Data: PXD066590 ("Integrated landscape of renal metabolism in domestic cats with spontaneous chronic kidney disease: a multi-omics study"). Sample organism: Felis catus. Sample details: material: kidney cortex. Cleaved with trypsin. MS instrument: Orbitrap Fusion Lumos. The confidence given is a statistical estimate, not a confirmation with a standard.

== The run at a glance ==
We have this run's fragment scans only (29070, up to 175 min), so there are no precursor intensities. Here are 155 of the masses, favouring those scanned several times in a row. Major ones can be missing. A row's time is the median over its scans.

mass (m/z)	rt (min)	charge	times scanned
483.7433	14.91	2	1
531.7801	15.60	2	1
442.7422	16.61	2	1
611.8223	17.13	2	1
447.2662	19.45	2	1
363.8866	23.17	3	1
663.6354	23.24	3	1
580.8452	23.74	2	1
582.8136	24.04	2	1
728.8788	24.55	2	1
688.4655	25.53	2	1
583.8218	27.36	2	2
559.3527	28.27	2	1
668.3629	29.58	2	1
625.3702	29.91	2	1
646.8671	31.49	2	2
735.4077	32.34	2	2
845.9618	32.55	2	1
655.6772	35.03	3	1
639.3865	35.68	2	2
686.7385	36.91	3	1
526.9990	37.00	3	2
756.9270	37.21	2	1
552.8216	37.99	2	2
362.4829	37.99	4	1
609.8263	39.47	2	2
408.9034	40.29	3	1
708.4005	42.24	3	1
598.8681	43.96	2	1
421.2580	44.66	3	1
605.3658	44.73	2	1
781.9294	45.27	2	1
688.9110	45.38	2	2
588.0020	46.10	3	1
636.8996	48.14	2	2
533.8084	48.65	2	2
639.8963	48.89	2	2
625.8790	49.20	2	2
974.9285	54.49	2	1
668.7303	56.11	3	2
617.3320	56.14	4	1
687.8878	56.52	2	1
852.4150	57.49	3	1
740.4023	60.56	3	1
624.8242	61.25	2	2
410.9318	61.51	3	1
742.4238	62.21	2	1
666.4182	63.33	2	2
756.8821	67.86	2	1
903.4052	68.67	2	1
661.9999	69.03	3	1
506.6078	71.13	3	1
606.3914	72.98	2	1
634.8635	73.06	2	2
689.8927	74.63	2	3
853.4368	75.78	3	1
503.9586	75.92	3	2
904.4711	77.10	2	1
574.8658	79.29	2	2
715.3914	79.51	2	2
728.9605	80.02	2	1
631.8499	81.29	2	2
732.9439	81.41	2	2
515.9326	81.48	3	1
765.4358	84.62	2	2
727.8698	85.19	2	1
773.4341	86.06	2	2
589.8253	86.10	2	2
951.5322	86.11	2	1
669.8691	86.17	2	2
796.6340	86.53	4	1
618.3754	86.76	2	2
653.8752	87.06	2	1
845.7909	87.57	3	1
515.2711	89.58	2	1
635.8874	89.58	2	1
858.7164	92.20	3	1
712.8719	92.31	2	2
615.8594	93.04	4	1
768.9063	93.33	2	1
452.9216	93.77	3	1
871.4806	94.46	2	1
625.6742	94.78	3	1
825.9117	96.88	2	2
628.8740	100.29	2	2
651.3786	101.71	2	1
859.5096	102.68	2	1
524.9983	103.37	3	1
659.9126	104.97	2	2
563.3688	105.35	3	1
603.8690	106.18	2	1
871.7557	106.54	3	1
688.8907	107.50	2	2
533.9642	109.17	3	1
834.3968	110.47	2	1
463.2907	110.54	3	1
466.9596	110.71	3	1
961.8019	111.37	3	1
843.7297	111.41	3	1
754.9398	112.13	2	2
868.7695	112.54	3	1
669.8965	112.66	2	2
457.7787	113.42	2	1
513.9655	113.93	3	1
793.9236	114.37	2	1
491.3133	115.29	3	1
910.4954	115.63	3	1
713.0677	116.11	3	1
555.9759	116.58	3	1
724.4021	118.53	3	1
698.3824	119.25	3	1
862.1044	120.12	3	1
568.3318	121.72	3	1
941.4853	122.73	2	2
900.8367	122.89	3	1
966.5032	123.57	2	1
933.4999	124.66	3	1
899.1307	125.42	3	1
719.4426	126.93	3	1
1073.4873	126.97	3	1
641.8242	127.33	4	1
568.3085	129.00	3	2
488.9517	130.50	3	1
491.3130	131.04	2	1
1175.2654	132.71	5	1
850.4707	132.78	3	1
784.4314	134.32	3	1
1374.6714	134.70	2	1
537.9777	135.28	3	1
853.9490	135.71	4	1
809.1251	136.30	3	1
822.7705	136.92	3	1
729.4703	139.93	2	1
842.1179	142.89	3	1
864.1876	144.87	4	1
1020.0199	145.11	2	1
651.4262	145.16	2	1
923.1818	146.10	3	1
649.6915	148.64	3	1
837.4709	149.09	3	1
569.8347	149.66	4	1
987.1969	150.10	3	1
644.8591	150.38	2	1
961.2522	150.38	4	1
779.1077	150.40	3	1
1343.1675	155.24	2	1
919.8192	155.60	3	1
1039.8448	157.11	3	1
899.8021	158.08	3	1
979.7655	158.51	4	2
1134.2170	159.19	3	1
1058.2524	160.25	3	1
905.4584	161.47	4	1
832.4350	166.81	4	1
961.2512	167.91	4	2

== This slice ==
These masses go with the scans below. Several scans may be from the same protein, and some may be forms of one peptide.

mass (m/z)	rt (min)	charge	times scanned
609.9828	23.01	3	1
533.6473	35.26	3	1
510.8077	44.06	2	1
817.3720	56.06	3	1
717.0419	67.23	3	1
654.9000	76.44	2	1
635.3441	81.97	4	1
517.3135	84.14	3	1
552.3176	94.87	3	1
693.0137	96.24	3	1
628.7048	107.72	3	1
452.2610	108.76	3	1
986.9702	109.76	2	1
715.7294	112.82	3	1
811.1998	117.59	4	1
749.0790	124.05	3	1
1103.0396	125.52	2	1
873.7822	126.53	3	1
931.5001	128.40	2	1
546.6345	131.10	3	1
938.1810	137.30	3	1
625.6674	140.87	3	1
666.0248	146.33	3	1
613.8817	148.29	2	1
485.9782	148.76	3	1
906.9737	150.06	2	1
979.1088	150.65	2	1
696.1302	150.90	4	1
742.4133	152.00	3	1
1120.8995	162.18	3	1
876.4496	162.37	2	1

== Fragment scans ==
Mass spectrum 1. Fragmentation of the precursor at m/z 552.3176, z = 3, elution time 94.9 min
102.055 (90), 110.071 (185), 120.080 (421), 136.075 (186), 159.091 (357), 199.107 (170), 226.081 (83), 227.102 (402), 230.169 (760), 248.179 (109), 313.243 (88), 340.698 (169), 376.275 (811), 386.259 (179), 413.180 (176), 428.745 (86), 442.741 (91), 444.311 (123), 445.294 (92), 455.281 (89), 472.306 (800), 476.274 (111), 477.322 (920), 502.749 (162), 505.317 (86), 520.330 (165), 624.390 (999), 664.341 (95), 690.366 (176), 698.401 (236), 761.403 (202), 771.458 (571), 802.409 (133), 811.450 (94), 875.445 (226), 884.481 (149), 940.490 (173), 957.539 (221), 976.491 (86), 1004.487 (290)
Peptide: NK[+229.1629]PEWFFTK[+229.1629] (99%)
From: Glutathione-dependent dehydroascorbate reductase (GSTO1, A0ABI7VZB1)
Peak annotations: y3 (624.39), y2 (477.32), y1 (376.28), b2 (472.31), intact tag (230.17), y4 (771.46), immonium F (120.08), int. PE (227.10), immonium W (159.09), b4 (698.40), y5 (957.54), int. PEW (413.18), int. PE-28 (199.11), b4-18^2 (340.70), b5 (884.48), a2 (444.31), b5^2 (442.74), immonium E (102.06), b2-17 (455.28)

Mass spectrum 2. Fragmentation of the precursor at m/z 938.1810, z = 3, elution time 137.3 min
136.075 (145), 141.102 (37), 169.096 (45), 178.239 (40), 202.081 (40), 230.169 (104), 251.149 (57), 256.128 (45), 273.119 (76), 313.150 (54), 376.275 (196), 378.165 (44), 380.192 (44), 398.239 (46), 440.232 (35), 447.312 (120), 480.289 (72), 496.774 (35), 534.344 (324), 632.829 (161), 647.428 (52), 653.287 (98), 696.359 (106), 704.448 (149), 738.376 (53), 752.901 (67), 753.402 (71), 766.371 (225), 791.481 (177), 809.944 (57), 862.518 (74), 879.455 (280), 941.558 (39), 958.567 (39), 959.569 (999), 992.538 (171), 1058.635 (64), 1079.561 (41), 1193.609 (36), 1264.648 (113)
Peptide: IHETGDIIISNAYVDLVPASGISAK[+229.1629] (99%)
From: Ketoreductase domain-containing protein (HSD17B4, A0ABI7YHU8)
Peak annotations: y8 (959.57), y3 (534.34), b8 (879.46), b7 (766.37), y1 (376.28), y6 (791.48), b9 (992.54), b12^2 (632.83), y5 (704.45), immonium Y (136.08), y2 (447.31), b12 (1264.65), intact tag (230.17), b6 (653.29), int. SNA (273.12), y7 (862.52), y8^2 (480.29), y9 (1058.64), b2 (251.15), int. PASG (313.15), a7 (738.38), y4 (647.43), int. PAS (256.13), int. PA (169.10), b3 (380.19), int. YVD (378.17), b10 (1079.56), int. SN (202.08), y8-18 (941.56), int. PA-28 (141.10), b11 (1193.61), b8^2 (440.23), b9^2 (496.77)

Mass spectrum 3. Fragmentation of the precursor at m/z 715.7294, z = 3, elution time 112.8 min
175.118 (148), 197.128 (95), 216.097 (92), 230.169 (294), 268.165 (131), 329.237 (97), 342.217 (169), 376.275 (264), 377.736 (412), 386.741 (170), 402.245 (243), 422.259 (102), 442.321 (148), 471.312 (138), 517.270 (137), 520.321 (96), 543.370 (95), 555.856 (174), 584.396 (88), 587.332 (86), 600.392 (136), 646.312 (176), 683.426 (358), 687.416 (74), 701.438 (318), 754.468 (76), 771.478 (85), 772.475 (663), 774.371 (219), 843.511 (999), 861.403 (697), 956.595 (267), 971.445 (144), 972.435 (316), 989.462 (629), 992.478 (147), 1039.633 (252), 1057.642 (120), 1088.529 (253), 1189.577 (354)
Peptide: [+229.1629]-VLTGTAALTVQSQEDNLR (99%)
From: Leukotriene A(4) hydrolase (LTA4H, A0ABI7XWI5)
Peak annotations: b7 (843.51), y7 (861.40), b6 (772.48), y8 (989.46), b5-18 (683.43), y10 (1189.58), b5 (701.44), y8-17 (972.44), intact tag (230.17), b8 (956.60), y9 (1088.53), b9-18 (1039.63), y3 (402.25), y6 (774.37), y5 (646.31), y1 (175.12), b2 (442.32), y8-18 (971.45), y4 (517.27), b4 (600.39), b9 (1057.64), b1 (329.24), b3 (543.37), int. QS (216.10), b6-18 (754.47)

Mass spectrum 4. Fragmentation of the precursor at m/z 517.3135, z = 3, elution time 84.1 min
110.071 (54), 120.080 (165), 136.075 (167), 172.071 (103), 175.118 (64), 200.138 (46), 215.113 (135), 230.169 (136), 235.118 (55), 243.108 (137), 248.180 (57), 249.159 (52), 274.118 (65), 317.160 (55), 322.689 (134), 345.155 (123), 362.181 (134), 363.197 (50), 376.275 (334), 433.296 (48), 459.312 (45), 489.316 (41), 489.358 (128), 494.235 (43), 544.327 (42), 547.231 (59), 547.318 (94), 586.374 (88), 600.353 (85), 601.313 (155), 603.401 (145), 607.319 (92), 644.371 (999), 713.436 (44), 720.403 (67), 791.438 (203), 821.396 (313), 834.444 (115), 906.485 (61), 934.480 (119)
Peptide: GIGHEIININLK[+229.1629] (99%)
From: Glutathione-dependent dehydroascorbate reductase (GSTO1, A0ABI7VZB1)
Peak annotations: y1 (376.28), y3 (603.40), intact tag (230.17), y2 (489.36), b8 (834.44), b6 (607.32), y3-17 (586.37), b7 (720.40), immonium H (110.07), a3 (200.14), b5 (494.24)

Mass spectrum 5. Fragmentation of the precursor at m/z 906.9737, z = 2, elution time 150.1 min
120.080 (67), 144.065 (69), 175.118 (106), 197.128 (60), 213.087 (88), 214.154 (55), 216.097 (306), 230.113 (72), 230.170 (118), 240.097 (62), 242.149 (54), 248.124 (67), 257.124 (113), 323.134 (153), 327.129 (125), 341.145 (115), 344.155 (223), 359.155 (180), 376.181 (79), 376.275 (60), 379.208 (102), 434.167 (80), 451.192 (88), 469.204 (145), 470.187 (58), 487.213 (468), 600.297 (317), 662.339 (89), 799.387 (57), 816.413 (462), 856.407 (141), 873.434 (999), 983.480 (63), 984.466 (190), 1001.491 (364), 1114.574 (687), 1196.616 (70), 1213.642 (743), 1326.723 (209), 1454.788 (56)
Peptide: [+42.0106]-TSQQIVLQGPGPWGFR (99%)
From: PDZ and LIM domain 1 (PDLIM1, A0ABI7XWP8)
Peak annotations: y8 (873.43), y11 (1213.64), y10 (1114.57), b4 (487.21), y7 (816.41), y9 (1001.49), b5 (600.30), int. SQ (216.10), int. SQQ (344.16), y12 (1326.72), y9-17 (984.47), b3 (359.16), b4-18 (469.20), y8-17 (856.41), b3-18 (341.15), int. QQ (257.12), y1 (175.12), y3 (379.21), y5 (662.34), b2-18 (213.09), y11-17 (1196.62), b1 (144.07), immonium F (120.08), b4-17 (470.19), y7-17 (799.39), y13 (1454.79), int. QI-28 (214.15), int. QI (242.15)

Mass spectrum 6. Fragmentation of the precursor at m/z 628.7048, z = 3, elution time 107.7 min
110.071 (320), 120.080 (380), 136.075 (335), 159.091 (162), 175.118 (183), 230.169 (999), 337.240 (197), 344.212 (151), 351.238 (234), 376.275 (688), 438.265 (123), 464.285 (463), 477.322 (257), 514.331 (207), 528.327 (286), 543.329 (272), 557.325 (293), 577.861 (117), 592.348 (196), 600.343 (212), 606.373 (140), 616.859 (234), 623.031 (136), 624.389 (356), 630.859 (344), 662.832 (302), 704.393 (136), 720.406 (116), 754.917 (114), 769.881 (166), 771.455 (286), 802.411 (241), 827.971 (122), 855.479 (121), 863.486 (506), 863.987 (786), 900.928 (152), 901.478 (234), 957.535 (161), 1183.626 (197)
Compared with scan 1, this peptide measures about 229.16 Da heavier. The peaks in common include that scan's y1, y2, y3, y4 and y5. Moved by the same mass, divided by the ion's charge: scan 1's b5^2 to 557.33.
Peptide: [+229.1629]-NK[+229.1629]PEWFFTK[+229.1629] (99%)
From: Glutathione-dependent dehydroascorbate reductase (GSTO1, A0ABI7VZB1)
Peak annotations: intact tag (230.17), y1 (376.28), b4^2 (464.29), immonium F (120.08), y3 (624.39), b6^2 (630.86), b5^2 (557.33), y4 (771.46), y2 (477.32), b2^2 (351.24), y7 (1183.63), immonium W (159.09), y5 (957.54), b1 (344.21), y3-18 (606.37), b7^2 (704.39), precursor-17^3 (623.03), b8^2 (754.92)

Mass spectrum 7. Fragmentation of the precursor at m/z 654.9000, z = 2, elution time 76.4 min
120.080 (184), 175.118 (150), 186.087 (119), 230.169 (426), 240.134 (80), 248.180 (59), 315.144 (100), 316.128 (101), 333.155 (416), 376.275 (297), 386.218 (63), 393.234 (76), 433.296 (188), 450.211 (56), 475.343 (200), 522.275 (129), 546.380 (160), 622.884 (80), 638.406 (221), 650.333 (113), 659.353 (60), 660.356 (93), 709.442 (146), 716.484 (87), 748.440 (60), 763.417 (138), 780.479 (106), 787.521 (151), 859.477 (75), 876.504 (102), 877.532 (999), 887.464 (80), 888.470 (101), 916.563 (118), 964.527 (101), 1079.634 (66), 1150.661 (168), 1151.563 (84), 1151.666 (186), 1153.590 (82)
Peptide: [+229.1629]-YEAGLIGK[+229.1629] (99%)
From: NADH dehydrogenase [ubiquinone] flavoprotein 1, mitochondrial (NDUFV1, A0ABI7YUI9)
Peak annotations: intact tag (230.17), y1 (376.28), y2 (433.30), y3 (546.38), y6 (787.52), b5 (763.42), b2 (522.28), y7 (916.56), b4 (650.33), b6 (876.50), y5 (716.48), b1 (393.23)

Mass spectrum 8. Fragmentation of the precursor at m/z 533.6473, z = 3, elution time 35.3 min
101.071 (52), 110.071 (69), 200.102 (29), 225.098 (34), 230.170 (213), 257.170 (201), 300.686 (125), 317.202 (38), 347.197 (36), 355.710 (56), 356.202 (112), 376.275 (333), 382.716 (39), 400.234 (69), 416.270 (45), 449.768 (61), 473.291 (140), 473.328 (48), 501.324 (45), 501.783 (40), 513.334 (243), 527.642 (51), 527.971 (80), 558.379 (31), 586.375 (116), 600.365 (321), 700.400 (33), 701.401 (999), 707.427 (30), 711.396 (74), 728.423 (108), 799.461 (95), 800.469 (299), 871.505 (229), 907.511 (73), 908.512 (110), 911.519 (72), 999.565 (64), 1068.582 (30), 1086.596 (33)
Peptide: [+229.1629]-SVGIDVAQSHK[+229.1629] (99%)
From: Dehydrogenase/reductase 7 (DHRS7, A0ABI7ZD10)
Peak annotations: b5 (701.40), y1 (376.28), y3 (600.37), b6 (800.47), y2 (513.33), b7 (871.51), intact tag (230.17), y2^2 (257.17), b3 (473.29), y3^2 (300.69), b4 (586.38), y4-17^2 (356.20), y4 (728.42), y5 (799.46), precursor-17^3 (527.97), y4-17 (711.40), immonium H (110.07), y5^2 (400.23), b8 (999.57), y6^2 (449.77), y4-18^2 (355.71), immonium Q (101.07), precursor-18^3 (527.64), b2 (416.27), b1 (317.20), int. SH (225.10), b9 (1086.60), a4 (558.38), b9-18 (1068.58), int. AQ (200.10)

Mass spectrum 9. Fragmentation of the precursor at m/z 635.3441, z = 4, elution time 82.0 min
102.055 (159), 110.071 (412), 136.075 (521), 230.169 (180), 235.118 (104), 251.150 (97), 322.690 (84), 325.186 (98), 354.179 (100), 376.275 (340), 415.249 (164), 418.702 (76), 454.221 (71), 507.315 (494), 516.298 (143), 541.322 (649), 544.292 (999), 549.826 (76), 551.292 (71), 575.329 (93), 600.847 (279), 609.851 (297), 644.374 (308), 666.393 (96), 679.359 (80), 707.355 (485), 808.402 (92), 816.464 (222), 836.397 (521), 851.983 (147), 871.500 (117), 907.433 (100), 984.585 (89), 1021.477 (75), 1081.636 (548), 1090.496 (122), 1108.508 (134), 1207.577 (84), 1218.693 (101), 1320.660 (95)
Peptide: [+229.1629]-GQEYEAGGSVIHPLNLHMK[+229.1629] (99%)
From: Prenylcysteine oxidase 1 (PCYOX1, A0ABI7X930)
Peak annotations: b3 (544.29), y7^2 (541.32), y7 (1081.64), immonium Y (136.08), b5 (836.40), y2 (507.32), b4 (707.36), immonium H (110.07), y1 (376.28), y3 (644.37), y8^2 (609.85), y13^2 (816.46), intact tag (230.17), b2 (415.25), immonium E (102.06), y14^2 (851.98), a3 (516.30), b9 (1108.51), b9-18 (1090.50), y5 (871.50), int. HP (235.12), y8 (1218.69), b6 (907.43), int. PLN (325.19), int. IH (251.15), y9^2 (666.39), b11 (1320.66), int. PLNLH (575.33), a5 (808.40), y6 (984.59), b10 (1207.58), y3^2 (322.69), a4 (679.36), b8 (1021.48)

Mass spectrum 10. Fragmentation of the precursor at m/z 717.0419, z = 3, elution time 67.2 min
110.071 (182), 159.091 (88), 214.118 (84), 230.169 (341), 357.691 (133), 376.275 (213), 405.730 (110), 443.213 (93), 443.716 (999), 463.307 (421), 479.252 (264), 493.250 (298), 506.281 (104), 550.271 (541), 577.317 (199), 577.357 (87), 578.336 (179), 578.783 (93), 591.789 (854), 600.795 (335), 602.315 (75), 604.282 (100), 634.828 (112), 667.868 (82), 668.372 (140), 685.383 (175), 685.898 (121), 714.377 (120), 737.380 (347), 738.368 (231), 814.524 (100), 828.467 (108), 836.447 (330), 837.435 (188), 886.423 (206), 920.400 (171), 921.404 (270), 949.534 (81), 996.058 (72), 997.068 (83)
Peptide: [+229.1629]-FEAHGDVNTIVC[+57.0215]NSK[+229.1629] (99%)
From: Galectin (LGALS1, A0ABI8A288)
Peak annotations: b6^2 (443.72), b9-18^2 (591.79), b8^2 (550.27), y2 (463.31), y4 (737.38), intact tag (230.17), b9^2 (600.80), y5 (836.45), b7^2 (493.25), y1 (376.28), b6 (886.42), b3 (577.32), immonium H (110.07), b4^2 (357.69), b4 (714.38), b2 (506.28), int. VN (214.12), y6 (949.53)

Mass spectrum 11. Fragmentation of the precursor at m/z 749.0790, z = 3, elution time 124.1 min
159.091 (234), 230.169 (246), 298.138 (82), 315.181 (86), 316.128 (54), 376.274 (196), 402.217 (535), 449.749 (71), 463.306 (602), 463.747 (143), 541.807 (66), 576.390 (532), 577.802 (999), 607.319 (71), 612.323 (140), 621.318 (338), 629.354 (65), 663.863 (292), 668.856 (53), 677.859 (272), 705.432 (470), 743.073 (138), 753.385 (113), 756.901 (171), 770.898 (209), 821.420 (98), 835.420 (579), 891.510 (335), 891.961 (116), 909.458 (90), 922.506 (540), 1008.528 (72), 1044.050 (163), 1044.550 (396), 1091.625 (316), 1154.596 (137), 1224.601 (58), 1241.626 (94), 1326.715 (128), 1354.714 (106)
Peptide: [+229.1629]-GDARPAEIDSLWEISK[+229.1629] (99%)
From: NADH dehydrogenase [ubiquinone] flavoprotein 1, mitochondrial (NDUFV1, A0ABI7YUI9)
Peak annotations: b9^2 (577.80), y2 (463.31), b13^2 (835.42), y14^2 (922.51), b2 (402.22), y3 (576.39), y4 (705.43), b10^2 (621.32), y5 (891.51), y7 (1091.63), b11^2 (677.86), intact tag (230.17), immonium W (159.09), b12^2 (770.90), y1 (376.27), b7^2 (463.75), b4-17 (612.32), precursor-18^3 (743.07), b9 (1154.60), a11 (1326.72), b14^2 (891.96), b11 (1354.71), b10 (1241.63), b7-17 (909.46), b4^2 (315.18), int. PAE (298.14), b4 (629.35), b10-17 (1224.60), int. WE (316.13), b11-18^2 (668.86)

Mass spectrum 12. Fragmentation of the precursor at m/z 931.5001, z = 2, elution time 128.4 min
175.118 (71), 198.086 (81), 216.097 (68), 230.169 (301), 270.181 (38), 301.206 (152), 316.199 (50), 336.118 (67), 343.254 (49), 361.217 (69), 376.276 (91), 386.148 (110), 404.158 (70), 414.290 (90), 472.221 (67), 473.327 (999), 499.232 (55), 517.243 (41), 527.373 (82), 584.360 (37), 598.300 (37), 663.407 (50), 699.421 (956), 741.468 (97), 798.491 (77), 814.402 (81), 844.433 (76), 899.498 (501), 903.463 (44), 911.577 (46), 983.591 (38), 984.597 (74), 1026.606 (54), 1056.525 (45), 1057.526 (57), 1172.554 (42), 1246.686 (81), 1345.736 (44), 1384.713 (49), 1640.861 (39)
Peptide: GMNTLVGYDLVPEPK[+229.1629] (99%)
From: Cytochrome c oxidase subunit 5A, mitochondrial (COX5A, A0ABI7ZZN3)
Peak annotations: y2 (473.33), y4 (699.42), intact tag (230.17), b4-18 (386.15), y1 (376.28), y9 (1246.69), int. NT-18 (198.09), y5 (798.49), b4 (404.16), int. NT (216.10), int. GYD (336.12), b5-18 (499.23), y7 (1026.61), y6 (911.58), b5 (517.24), int. LVG (270.18), b6-18 (598.30), y3-18 (584.36)

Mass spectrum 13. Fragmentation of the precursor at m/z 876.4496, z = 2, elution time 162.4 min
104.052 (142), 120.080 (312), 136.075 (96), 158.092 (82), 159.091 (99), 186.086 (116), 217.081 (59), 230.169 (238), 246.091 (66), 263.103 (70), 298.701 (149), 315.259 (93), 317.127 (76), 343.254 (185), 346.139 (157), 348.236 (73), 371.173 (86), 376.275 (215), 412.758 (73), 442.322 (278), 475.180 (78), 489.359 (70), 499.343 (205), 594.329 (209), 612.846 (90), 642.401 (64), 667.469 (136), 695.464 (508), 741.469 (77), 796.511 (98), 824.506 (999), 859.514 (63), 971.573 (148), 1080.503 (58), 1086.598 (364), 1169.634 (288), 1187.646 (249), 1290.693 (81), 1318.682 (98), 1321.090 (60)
Peptide: [+229.1629]-IVGPVEFDTMMNAV (99%)
From: Signal transducer and activator of transcription (STAT1, A0ABI7ZKF4)
Peak annotations: b6 (824.51), b5 (695.46), b8 (1086.60), immonium F (120.08), b9-18 (1169.63), b2 (442.32), b9 (1187.65), intact tag (230.17), b3 (499.34), b1 (343.25), b7 (971.57), immonium M (104.05), a5 (667.47), int. NA (186.09), b10 (1318.68), a6 (796.51), a1 (315.26), int. NA-28 (158.09), a10 (1290.69), int. MNA (317.13), int. FD (263.10), int. MN (246.09), int. DT (217.08)

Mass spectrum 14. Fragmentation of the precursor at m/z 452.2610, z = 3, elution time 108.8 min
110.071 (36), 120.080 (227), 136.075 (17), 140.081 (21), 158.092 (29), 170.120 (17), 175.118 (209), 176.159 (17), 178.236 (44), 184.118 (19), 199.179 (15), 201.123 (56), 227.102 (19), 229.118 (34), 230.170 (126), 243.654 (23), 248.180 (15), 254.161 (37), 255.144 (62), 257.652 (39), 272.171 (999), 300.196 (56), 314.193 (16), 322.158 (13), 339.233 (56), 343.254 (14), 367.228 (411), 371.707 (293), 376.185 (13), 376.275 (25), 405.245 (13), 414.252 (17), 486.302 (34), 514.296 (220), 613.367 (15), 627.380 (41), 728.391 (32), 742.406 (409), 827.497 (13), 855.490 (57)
Peptide: [+229.1629]-HFLDIIDPR (99%)
From: Sidoreflexin (SFXN5, A0ABI7XKP7)
Peak annotations: y2 (272.17), b1 (367.23), b4 (742.41), b4^2 (371.71), immonium F (120.08), b2 (514.30), y1 (175.12), intact tag (230.17), y2-17 (255.14), b5 (855.49), a1 (339.23), int. LD-28 (201.12), b3 (627.38), b2^2 (257.65), y2-18 (254.16), immonium H (110.07), int. LD (229.12), a2 (486.30), y6 (728.39), y1-17 (158.09), b1^2 (184.12), b3^2 (314.19), y5 (613.37), a5 (827.50), int. FLD (376.19)

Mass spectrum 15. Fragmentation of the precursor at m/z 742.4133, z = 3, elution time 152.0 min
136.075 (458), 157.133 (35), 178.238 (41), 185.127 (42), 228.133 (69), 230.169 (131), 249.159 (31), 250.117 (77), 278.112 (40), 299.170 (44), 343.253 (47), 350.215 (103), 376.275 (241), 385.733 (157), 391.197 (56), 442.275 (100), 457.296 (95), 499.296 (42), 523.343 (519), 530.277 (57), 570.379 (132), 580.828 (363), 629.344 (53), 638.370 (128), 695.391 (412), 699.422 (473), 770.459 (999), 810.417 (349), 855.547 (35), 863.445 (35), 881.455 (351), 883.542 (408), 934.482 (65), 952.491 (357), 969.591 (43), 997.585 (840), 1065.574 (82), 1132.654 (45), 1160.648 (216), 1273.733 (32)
Peptide: [+229.1629]-LNLEAINYLAADGDFK[+229.1629] (99%)
From: Galectin (LGALS1, A0ABI8A288)
Peak annotations: b5 (770.46), b7 (997.59), y2 (523.34), b4 (699.42), immonium Y (136.08), y4 (695.39), b6 (883.54), y7 (952.49), y6 (881.46), y5 (810.42), y1 (376.28), b8 (1160.65), b3 (570.38), intact tag (230.17), y3 (638.37), b2 (457.30), y8 (1065.57), int. NY-28 (250.12), int. NL (228.13), y7-18 (934.48), int. INY (391.20), b1 (343.25), a8 (1132.65), int. AIN (299.17), a7 (969.59), int. AI (185.13), int. NY (278.11), a6 (855.55), y6-18 (863.45), int. AI-28 (157.13), b9 (1273.73)

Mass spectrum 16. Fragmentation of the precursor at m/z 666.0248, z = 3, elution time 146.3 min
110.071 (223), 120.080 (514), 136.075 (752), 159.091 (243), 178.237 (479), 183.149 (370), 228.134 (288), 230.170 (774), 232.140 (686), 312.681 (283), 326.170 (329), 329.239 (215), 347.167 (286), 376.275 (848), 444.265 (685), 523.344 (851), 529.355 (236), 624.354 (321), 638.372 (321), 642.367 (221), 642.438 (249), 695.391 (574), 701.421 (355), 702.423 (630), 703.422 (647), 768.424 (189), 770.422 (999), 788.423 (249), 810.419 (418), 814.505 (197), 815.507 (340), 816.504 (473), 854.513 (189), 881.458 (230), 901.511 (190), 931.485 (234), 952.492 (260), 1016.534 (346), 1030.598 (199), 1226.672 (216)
Relative to scan 15, this peptide measures about 229.17 Da lighter. Recurring here: scan 15's y1, y2, y3, y4, y5, y6 and y7. Shifted by that mass: that scan's b2 to 228.13, b7 to 768.42, b8 to 931.49.
Peptide: LNLEAINYLAADGDFK[+229.1629] (99%)
From: Galectin (LGALS1, A0ABI8A288)
Peak annotations: y2 (523.34), y1 (376.28), intact tag (230.17), immonium Y (136.08), y4 (695.39), immonium F (120.08), y5 (810.42), y3 (638.37), b2 (228.13), y7 (952.49), b8 (931.49), y6 (881.46), b7 (768.42)

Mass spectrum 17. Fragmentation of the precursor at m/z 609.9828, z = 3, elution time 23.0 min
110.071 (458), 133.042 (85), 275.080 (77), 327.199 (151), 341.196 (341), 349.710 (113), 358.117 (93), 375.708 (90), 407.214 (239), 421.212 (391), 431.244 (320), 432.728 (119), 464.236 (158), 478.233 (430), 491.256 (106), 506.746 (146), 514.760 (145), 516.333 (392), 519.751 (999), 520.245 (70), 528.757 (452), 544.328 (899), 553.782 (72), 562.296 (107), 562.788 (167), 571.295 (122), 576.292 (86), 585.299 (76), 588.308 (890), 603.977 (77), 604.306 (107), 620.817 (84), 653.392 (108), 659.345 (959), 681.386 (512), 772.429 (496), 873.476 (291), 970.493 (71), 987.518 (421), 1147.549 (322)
Peptide: [+229.1629]-SNIHC[+57.0215]NTIAPTAGSR (99%)
From: Ketoreductase domain-containing protein (HSD17B4, A0ABI7YHU8)
Peak annotations: b7-18^2 (519.75), y7 (659.35), b3 (544.33), y6 (588.31), b4 (681.39), y8 (772.43), immonium H (110.07), b7^2 (528.76), b6^2 (478.23), y10 (987.52), a3 (516.33), b5^2 (421.21), b4^2 (341.20), y11 (1147.55), b2 (431.24), y9 (873.48), a4 (653.39), precursor-17^3 (604.31), y5 (491.26), b8-18^2 (576.29), immonium C(cam) (133.04), b9^2 (620.82), precursor-18^3 (603.98), int. C[+57.0215]N (275.08), b8^2 (585.30), y10-17 (970.49), b7-17^2 (520.25)

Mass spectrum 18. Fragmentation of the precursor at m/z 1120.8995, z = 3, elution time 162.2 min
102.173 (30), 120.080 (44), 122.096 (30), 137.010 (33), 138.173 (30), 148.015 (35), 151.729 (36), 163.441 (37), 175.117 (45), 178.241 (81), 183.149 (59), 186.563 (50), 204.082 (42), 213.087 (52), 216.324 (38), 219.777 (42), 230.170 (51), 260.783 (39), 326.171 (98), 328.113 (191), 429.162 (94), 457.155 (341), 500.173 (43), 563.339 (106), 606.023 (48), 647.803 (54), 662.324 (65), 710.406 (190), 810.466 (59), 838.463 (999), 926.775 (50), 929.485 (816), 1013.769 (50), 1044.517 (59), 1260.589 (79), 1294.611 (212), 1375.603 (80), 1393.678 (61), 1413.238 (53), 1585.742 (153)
Peptide: [+229.1629]-VSFFQPDDEVVGILPLDSEDPGLC[+57.0215]EVVR (90%)
From: Enoyl reductase (ER) domain-containing protein (CRYZL1, A0ABI7YV18)
Peak annotations: b5 (838.46), y8 (929.49), int. PDDE (457.16), b9 (1294.61), int. PDD (328.11), b4 (710.41), y14 (1585.74), b3 (563.34), int. PLD (326.17), int. SEDP (429.16), y12 (1375.60), y11 (1260.59), y5 (662.32), b10 (1393.68), y9 (1044.52), a5 (810.47), int. PD (213.09), intact tag (230.17), y1 (175.12), immonium F (120.08)

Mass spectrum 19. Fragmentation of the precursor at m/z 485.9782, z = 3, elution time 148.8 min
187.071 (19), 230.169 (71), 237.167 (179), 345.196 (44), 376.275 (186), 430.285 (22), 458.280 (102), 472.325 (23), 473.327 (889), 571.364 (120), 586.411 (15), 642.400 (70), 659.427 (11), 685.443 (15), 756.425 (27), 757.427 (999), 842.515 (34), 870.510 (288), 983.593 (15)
Peptide: [+229.1629]-DILADLIPK[+229.1629] (99%)
From: Citrate synthase (CS, A0ABI7ZYG6)
Peak annotations: b5 (757.43), y2 (473.33), b6 (870.51), y1 (376.28), y2^2 (237.17), b3 (571.36), b2 (458.28), intact tag (230.17), b4 (642.40), b1 (345.20), a6 (842.52), a2 (430.29), int. AD (187.07), b7 (983.59), y3 (586.41)

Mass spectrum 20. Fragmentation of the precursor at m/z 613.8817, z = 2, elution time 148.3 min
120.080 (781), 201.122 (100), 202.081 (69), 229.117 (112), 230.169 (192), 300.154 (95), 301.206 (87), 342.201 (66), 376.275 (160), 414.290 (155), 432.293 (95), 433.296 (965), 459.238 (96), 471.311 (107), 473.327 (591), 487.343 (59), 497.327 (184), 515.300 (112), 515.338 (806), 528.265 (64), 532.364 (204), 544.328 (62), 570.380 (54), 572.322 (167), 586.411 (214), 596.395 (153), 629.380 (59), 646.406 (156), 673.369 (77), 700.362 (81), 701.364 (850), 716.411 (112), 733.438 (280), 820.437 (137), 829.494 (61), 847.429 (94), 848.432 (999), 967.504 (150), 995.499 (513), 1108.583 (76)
Against scan 19, this peptide measures about 229.16 Da lighter. Shared peaks include that scan's y1, y2 and y3. Moved by the same mass: scan 19's b2 to 229.12, b3 to 342.20, b5 to 528.27.
Peptide: DILADLIPK[+229.1629] (85%)
From: Citrate synthase (CS, A0ABI7ZYG6)
Peak annotations: y2 (473.33), y3 (586.41), intact tag (230.17), y1 (376.28), b2 (229.12), a2 (201.12), b3 (342.20), b5 (528.27)

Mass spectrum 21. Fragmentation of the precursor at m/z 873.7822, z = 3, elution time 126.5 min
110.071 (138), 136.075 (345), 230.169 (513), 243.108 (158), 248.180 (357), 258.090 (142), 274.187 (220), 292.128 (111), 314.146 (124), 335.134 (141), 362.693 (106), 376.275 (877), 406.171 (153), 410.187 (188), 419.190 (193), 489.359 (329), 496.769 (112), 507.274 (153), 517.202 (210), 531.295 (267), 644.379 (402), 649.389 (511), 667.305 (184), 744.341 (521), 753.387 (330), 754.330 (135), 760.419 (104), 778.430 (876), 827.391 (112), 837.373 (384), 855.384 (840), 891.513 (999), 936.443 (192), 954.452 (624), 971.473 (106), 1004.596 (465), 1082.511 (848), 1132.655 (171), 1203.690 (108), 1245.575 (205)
Peptide: [+229.1629]-NYC[+57.0215]STVQYGNAQIIEC[+57.0215]LK[+229.1629] (99%)
From: Golgi apparatus protein 1 (GLG1, A0ABI7W0W0)
Peak annotations: y5 (891.51), y1 (376.28), y4 (778.43), b7 (1082.51), b5 (855.38), b6 (954.45), intact tag (230.17), y3 (649.39), y6 (1004.60), b5-18 (837.37), immonium Y (136.08), y2 (489.36), b8 (1245.58), b6-18 (936.44), b3 (667.31), y7 (1132.66), int. GNA (243.11), b2 (507.27), int. YGNA (406.17), int. YGN (335.13), b4 (754.33), int. NAQ (314.15), a5 (827.39), int. QY (292.13), y8 (1203.69), y4-18 (760.42)

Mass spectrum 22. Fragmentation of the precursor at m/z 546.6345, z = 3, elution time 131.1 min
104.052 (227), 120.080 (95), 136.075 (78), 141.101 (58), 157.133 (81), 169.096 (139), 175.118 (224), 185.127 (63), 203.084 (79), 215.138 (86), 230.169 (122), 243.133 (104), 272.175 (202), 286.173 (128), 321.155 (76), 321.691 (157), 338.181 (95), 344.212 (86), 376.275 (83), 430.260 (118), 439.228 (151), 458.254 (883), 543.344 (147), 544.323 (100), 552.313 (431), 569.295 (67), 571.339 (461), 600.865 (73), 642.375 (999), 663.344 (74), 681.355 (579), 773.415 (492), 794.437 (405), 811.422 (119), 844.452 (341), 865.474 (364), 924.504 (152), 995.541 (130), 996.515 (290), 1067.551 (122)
Peptide: [+229.1629]-NNIAMALELTYR (99%)
From: ATP synthase subunit b (ATP5PB, A0ABI7Z181)
Peak annotations: b4 (642.38), b2 (458.25), y5 (681.36), b5 (773.42), b3 (571.34), y4 (552.31), y6 (794.44), y7 (865.47), b6 (844.45), y8 (996.52), immonium M (104.05), y1 (175.12), y3 (439.23), a3 (543.34), y9 (1067.55), intact tag (230.17), a2 (430.26), int. LE (243.13), y2 (338.18), b1 (344.21), int. LT (215.14), int. IA-28 (157.13), int. AM (203.08), immonium Y (136.08), y2-17 (321.16), y5-18 (663.34), int. IA (185.13)

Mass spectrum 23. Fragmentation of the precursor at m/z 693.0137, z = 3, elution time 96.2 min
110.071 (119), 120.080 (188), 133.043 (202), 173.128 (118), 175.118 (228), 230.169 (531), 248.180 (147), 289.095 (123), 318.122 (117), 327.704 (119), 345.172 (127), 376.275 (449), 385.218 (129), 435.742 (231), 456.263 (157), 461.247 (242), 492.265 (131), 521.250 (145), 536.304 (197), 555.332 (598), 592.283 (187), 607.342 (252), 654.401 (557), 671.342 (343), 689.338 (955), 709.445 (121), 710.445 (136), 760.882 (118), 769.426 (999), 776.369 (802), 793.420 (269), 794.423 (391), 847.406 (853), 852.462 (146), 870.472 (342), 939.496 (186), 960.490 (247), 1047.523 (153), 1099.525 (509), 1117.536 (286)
Peptide: [+229.1629]-PEVVDTC[+57.0215]SLASPASVC[+57.0215]R (99%)
From: Leukotriene A(4) hydrolase (LTA4H, A0ABI7XWI5)
Peak annotations: b5 (769.43), y6 (689.34), y8 (847.41), y7 (776.37), b3 (555.33), b4 (654.40), intact tag (230.17), b8-18 (1099.53), b6 (870.47), b8 (1117.54), y9 (960.49), y1 (175.12), immonium C(cam) (133.04), y5 (592.28), b2 (456.26), y10 (1047.52), b6-18 (852.46), y4 (521.25), y6^2 (345.17), y2-17 (318.12)

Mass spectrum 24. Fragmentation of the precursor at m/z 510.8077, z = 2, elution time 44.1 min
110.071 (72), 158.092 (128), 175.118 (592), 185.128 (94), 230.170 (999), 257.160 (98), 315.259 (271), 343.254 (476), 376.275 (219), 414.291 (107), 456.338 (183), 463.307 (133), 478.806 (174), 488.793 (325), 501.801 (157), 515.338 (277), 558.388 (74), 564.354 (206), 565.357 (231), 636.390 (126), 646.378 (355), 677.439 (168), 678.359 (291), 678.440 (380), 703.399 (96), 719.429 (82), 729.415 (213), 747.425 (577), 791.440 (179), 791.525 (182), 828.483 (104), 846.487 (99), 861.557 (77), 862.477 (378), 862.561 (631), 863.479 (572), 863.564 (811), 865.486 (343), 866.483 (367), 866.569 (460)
Peptide: [+229.1629]-LATMTVR (99%)
From: Prenylcysteine oxidase 1 (PCYOX1, A0ABI7X930)
Peak annotations: intact tag (230.17), y1 (175.12), b5 (747.43), b1 (343.25), b4 (646.38), y6 (678.36), b3 (515.34), a1 (315.26), b5-18 (729.42), precursor-18^2 (501.80), y1-17 (158.09), b2 (414.29), b6-18 (828.48), b6 (846.49), y2-17 (257.16), a5 (719.43)

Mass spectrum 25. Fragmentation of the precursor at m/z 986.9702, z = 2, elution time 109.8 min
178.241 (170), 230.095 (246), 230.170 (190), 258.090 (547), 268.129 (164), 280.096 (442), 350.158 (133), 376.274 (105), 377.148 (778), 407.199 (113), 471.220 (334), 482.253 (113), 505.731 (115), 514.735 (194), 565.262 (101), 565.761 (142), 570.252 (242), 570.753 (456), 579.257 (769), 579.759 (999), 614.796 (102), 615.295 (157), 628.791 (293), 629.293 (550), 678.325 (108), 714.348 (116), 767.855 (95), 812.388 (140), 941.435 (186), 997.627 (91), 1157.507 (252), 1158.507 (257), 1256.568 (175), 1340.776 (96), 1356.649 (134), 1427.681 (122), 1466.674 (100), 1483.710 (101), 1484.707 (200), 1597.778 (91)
Peptide: not identified

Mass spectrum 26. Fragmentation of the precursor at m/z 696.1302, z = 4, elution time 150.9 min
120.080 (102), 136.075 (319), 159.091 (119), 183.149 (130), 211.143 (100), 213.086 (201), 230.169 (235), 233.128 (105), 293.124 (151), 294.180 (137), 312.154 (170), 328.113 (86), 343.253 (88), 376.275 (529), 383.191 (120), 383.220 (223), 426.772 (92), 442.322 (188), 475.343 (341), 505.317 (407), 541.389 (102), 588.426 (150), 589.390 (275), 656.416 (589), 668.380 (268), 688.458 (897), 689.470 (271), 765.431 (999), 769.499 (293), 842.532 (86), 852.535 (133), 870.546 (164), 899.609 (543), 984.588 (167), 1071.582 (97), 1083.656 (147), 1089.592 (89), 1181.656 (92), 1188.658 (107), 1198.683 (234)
Peptide: [+229.1629]-LVVDLTNVDPDVAYSSVPYEK[+229.1629] (99%)
From: Leukotriene A(4) hydrolase (LTA4H, A0ABI7XWI5)
Peak annotations: y4 (765.43), b4 (656.42), y1 (376.28), y2 (505.32), immonium Y (136.08), b5 (769.50), y3 (668.38), intact tag (230.17), b9 (1198.68), y4^2 (383.22), int. DP (213.09), b2 (442.32), int. VDP (312.15), b7 (984.59), b6 (870.55), b8 (1083.66), b6-18 (852.54), int. PDVA (383.19), b3 (541.39), b9-17 (1181.66), b1 (343.25), int. DPD (328.11)

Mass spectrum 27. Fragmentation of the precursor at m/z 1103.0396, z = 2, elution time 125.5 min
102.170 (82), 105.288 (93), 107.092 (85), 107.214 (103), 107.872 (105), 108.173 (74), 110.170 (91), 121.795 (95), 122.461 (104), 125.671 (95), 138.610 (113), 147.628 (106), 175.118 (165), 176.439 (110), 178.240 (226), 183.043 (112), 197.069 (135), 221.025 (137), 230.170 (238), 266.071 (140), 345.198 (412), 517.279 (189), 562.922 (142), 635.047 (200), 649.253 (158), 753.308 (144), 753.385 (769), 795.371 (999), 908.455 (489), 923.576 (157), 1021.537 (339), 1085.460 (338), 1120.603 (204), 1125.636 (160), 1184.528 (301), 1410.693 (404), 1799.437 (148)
Peptide: [+229.1629]-DATYDLIVGC[+57.0215]DGAYSTVR (90%)
From: Kynurenine 3-monooxygenase (KMO, A0ABI7WF44)
Peak annotations: b5 (795.37), y7 (753.39), b6 (908.46), b1 (345.20), y13 (1410.69), b7 (1021.54), y10 (1085.46), y11 (1184.53), intact tag (230.17), b8 (1120.60), b3 (517.28), y1 (175.12)

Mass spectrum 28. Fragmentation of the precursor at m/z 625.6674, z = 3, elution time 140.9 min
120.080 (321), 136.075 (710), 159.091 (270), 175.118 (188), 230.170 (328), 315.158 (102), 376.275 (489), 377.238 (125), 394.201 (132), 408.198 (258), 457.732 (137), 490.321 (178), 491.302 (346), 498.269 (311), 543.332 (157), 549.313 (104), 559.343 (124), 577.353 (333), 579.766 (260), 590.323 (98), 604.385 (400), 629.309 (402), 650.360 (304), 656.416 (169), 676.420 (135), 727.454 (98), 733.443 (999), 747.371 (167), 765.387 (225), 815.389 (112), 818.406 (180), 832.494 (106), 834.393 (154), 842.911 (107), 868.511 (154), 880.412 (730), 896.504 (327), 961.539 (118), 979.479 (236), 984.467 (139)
Peptide: [+229.1629]-MHMWVEDILDK[+229.1629] (99%)
From: Prenylcysteine oxidase 1 (PCYOX1, A0ABI7X930)
Peak annotations: y1 (376.28), b3 (629.31), y3 (604.39), y2 (491.30), intact tag (230.17), b2 (498.27), immonium W (159.09), b7^2 (579.77), b4^2 (408.20), b5^2 (457.73), y6 (961.54), b4 (815.39), y5 (832.49), b3^2 (315.16)
Likely co-fragmented peptide: [+229.1629]-FISVGYVDDTQFVR [z=3] - y1 (175.12), b2 (490.32), y4 (549.31), b3 (577.35), y5 (650.36), b4 (676.42), b5 (733.44), y6 (765.39), y7 (880.41), b6 (896.50), y8 (979.48)

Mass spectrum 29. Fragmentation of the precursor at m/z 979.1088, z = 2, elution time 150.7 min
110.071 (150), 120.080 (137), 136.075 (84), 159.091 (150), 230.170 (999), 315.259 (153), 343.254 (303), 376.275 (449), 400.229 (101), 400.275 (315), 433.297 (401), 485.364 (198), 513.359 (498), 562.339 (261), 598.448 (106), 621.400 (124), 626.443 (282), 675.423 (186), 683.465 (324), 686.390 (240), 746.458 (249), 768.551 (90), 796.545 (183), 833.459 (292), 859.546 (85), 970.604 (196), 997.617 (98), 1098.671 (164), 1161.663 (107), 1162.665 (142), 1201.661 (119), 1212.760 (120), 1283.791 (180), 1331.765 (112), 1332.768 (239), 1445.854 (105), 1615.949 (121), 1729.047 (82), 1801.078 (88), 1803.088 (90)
Peptide: [+229.1629]-LGLLGLSNTIALEGK[+229.1629] (99%)
From: Ketoreductase domain-containing protein (HSD17B4, A0ABI7YHU8)
Peak annotations: intact tag (230.17), b3 (513.36), y1 (376.28), y2 (433.30), b5 (683.47), b2 (400.28), b1 (343.25), b4 (626.44), y3 (562.34), y5 (746.46), a3 (485.36), y4 (675.42), b6 (796.55), b9 (1098.67), a1 (315.26), y9 iso1 (1162.67), y11 (1331.77), y9 (1161.66), a4 (598.45), b8 (997.62), a6 (768.55), y6 (859.55)

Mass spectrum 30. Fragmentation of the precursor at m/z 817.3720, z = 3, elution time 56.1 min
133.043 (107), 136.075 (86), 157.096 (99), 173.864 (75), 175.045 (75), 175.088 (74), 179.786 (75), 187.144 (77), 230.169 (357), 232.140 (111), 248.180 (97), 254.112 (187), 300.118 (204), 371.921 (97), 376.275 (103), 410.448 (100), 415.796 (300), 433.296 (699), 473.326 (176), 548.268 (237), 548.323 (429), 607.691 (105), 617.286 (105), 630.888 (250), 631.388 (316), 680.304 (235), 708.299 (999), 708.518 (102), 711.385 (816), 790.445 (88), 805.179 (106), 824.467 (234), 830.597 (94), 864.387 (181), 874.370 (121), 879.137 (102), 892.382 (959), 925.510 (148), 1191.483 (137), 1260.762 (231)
Peptide: [+229.1629]-SC[+57.0215]AC[+57.0215]PSPSDSSC[+57.0215]TLYDGK[+229.1629] (99%)
From: Tetraspanin (TSPAN8, A0ABI7WRJ1)
Peak annotations: b4 (708.30), b6 (892.38), y4 (711.39), y2 (433.30), y3 (548.32), intact tag (230.17), b3 (548.27), a4 (680.30), y5 (824.47), int. PSD (300.12), a6 (864.39), y6 (925.51), b9 (1191.48), b6-18 (874.37), immonium C(cam) (133.04), y1 (376.28), immonium Y (136.08)

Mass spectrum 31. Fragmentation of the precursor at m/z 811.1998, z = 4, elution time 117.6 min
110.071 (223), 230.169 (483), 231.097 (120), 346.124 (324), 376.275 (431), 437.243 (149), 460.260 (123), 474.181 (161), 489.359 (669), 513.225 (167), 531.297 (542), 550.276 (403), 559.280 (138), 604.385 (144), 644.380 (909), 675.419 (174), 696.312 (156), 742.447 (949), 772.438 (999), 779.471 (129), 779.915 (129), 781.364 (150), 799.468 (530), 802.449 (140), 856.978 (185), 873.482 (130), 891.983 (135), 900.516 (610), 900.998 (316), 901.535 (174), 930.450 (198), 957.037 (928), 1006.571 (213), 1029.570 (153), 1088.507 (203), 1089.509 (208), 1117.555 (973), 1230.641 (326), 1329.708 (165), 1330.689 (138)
Peptide: [+229.1629]-ETAIQTEDLVISDNPK[+229.1629]EPQADLK[+229.1629] (99%)
From: Cordon-bleu ubiquitin-like domain-containing protein (COBLL1, A0ABI7ZK83)
Peak annotations: b5 (772.44), b8 (1117.56), y9^2 (742.45), y13^2 (957.04), b4 (644.38), y2 (489.36), b3 (531.30), y10^2 (799.47), intact tag (230.17), y1 (376.28), b9 (1230.64), int. TED (346.12), y14^2 (1006.57), y11^2 (856.98), y4 (675.42), b10 (1329.71), int. QTED (474.18), y7 (1029.57), y3 (604.39), y12-17^2 (891.98), b6 (873.48), b2 (460.26), int. TE (231.10)

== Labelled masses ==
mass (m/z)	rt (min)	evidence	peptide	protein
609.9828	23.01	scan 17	[+229.1629]-SNIHC[+57.0215]NTIAPTAGSR	HSD17B4
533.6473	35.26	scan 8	[+229.1629]-SVGIDVAQSHK[+229.1629]	DHRS7
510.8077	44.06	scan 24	[+229.1629]-LATMTVR	PCYOX1
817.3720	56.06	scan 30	[+229.1629]-SC[+57.0215]AC[+57.0215]PSPSDSSC[+57.0215]TLYDGK[+229.1629]	TSPAN8
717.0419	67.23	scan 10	[+229.1629]-FEAHGDVNTIVC[+57.0215]NSK[+229.1629]	LGALS1
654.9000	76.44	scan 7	[+229.1629]-YEAGLIGK[+229.1629]	NDUFV1
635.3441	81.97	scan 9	[+229.1629]-GQEYEAGGSVIHPLNLHMK[+229.1629]	PCYOX1
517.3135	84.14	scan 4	GIGHEIININLK[+229.1629]	GSTO1
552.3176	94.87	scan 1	NK[+229.1629]PEWFFTK[+229.1629]	GSTO1
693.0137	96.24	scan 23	[+229.1629]-PEVVDTC[+57.0215]SLASPASVC[+57.0215]R	LTA4H
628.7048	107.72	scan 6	[+229.1629]-NK[+229.1629]PEWFFTK[+229.1629]	GSTO1
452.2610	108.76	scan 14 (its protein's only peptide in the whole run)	[+229.1629]-HFLDIIDPR	SFXN5 (rests on one peptide)
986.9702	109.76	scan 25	no label	-
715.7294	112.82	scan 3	[+229.1629]-VLTGTAALTVQSQEDNLR	LTA4H
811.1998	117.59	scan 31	[+229.1629]-ETAIQTEDLVISDNPK[+229.1629]EPQADLK[+229.1629]	COBLL1
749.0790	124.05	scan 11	[+229.1629]-GDARPAEIDSLWEISK[+229.1629]	NDUFV1
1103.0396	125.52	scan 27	[+229.1629]-DATYDLIVGC[+57.0215]DGAYSTVR	KMO
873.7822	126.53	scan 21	[+229.1629]-NYC[+57.0215]STVQYGNAQIIEC[+57.0215]LK[+229.1629]	GLG1
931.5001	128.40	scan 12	GMNTLVGYDLVPEPK[+229.1629]	COX5A
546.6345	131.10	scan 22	[+229.1629]-NNIAMALELTYR	ATP5PB
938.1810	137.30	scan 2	IHETGDIIISNAYVDLVPASGISAK[+229.1629]	HSD17B4
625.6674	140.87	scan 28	[+229.1629]-MHMWVEDILDK[+229.1629]	PCYOX1
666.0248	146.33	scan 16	LNLEAINYLAADGDFK[+229.1629]	LGALS1
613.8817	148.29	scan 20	DILADLIPK[+229.1629]	Citrate synthase (A0ABI7ZYG6)
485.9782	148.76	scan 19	[+229.1629]-DILADLIPK[+229.1629]	Citrate synthase (A0ABI7ZYG6)
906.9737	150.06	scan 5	[+42.0106]-TSQQIVLQGPGPWGFR	PDLIM1
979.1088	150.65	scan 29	[+229.1629]-LGLLGLSNTIALEGK[+229.1629]	HSD17B4
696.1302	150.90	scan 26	[+229.1629]-LVVDLTNVDPDVAYSSVPYEK[+229.1629]	LTA4H
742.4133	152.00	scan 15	[+229.1629]-LNLEAINYLAADGDFK[+229.1629]	LGALS1
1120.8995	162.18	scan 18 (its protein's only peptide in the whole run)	[+229.1629]-VSFFQPDDEVVGILPLDSEDPGLC[+57.0215]EVVR	CRYZL1 (rests on one peptide)
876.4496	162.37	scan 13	[+229.1629]-IVGPVEFDTMMNAV	STAT1

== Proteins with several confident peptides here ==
- Scans 1, 4 and 6: 2 peptides of Glutathione-dependent dehydroascorbate reductase (GSTO1, A0ABI7VZB1). These scans cover residues 121-141 of its 316 residues.
- Scans 2, 17 and 29: 3 peptides of Ketoreductase domain-containing protein (HSD17B4, A0ABI7YHU8). These scans cover residues 169-183, 185-199 and 610-634 of its 756 residues.
- Scans 3, 23 and 26: 3 peptides of Leukotriene A(4) hydrolase (LTA4H, A0ABI7XWI5). These scans cover residues 2-18, 34-51 and 366-386 of its 619 residues.
- Scans 7 and 11: 2 peptides of NADH dehydrogenase [ubiquinone] flavoprotein 1, mitochondrial (NDUFV1, A0ABI7YUI9). These scans cover residues 177-184 and 402-417 of its 464 residues.
- Scans 9, 24 and 28: 3 peptides of Prenylcysteine oxidase 1 (PCYOX1, A0ABI7X930). These scans cover residues 124-149 and 201-211 of its 554 residues.
- Scans 10, 15 and 16: 2 peptides of Galectin (LGALS1, A0ABI8A288). These scans cover residues 73-87 and 136-151 of its 158 residues.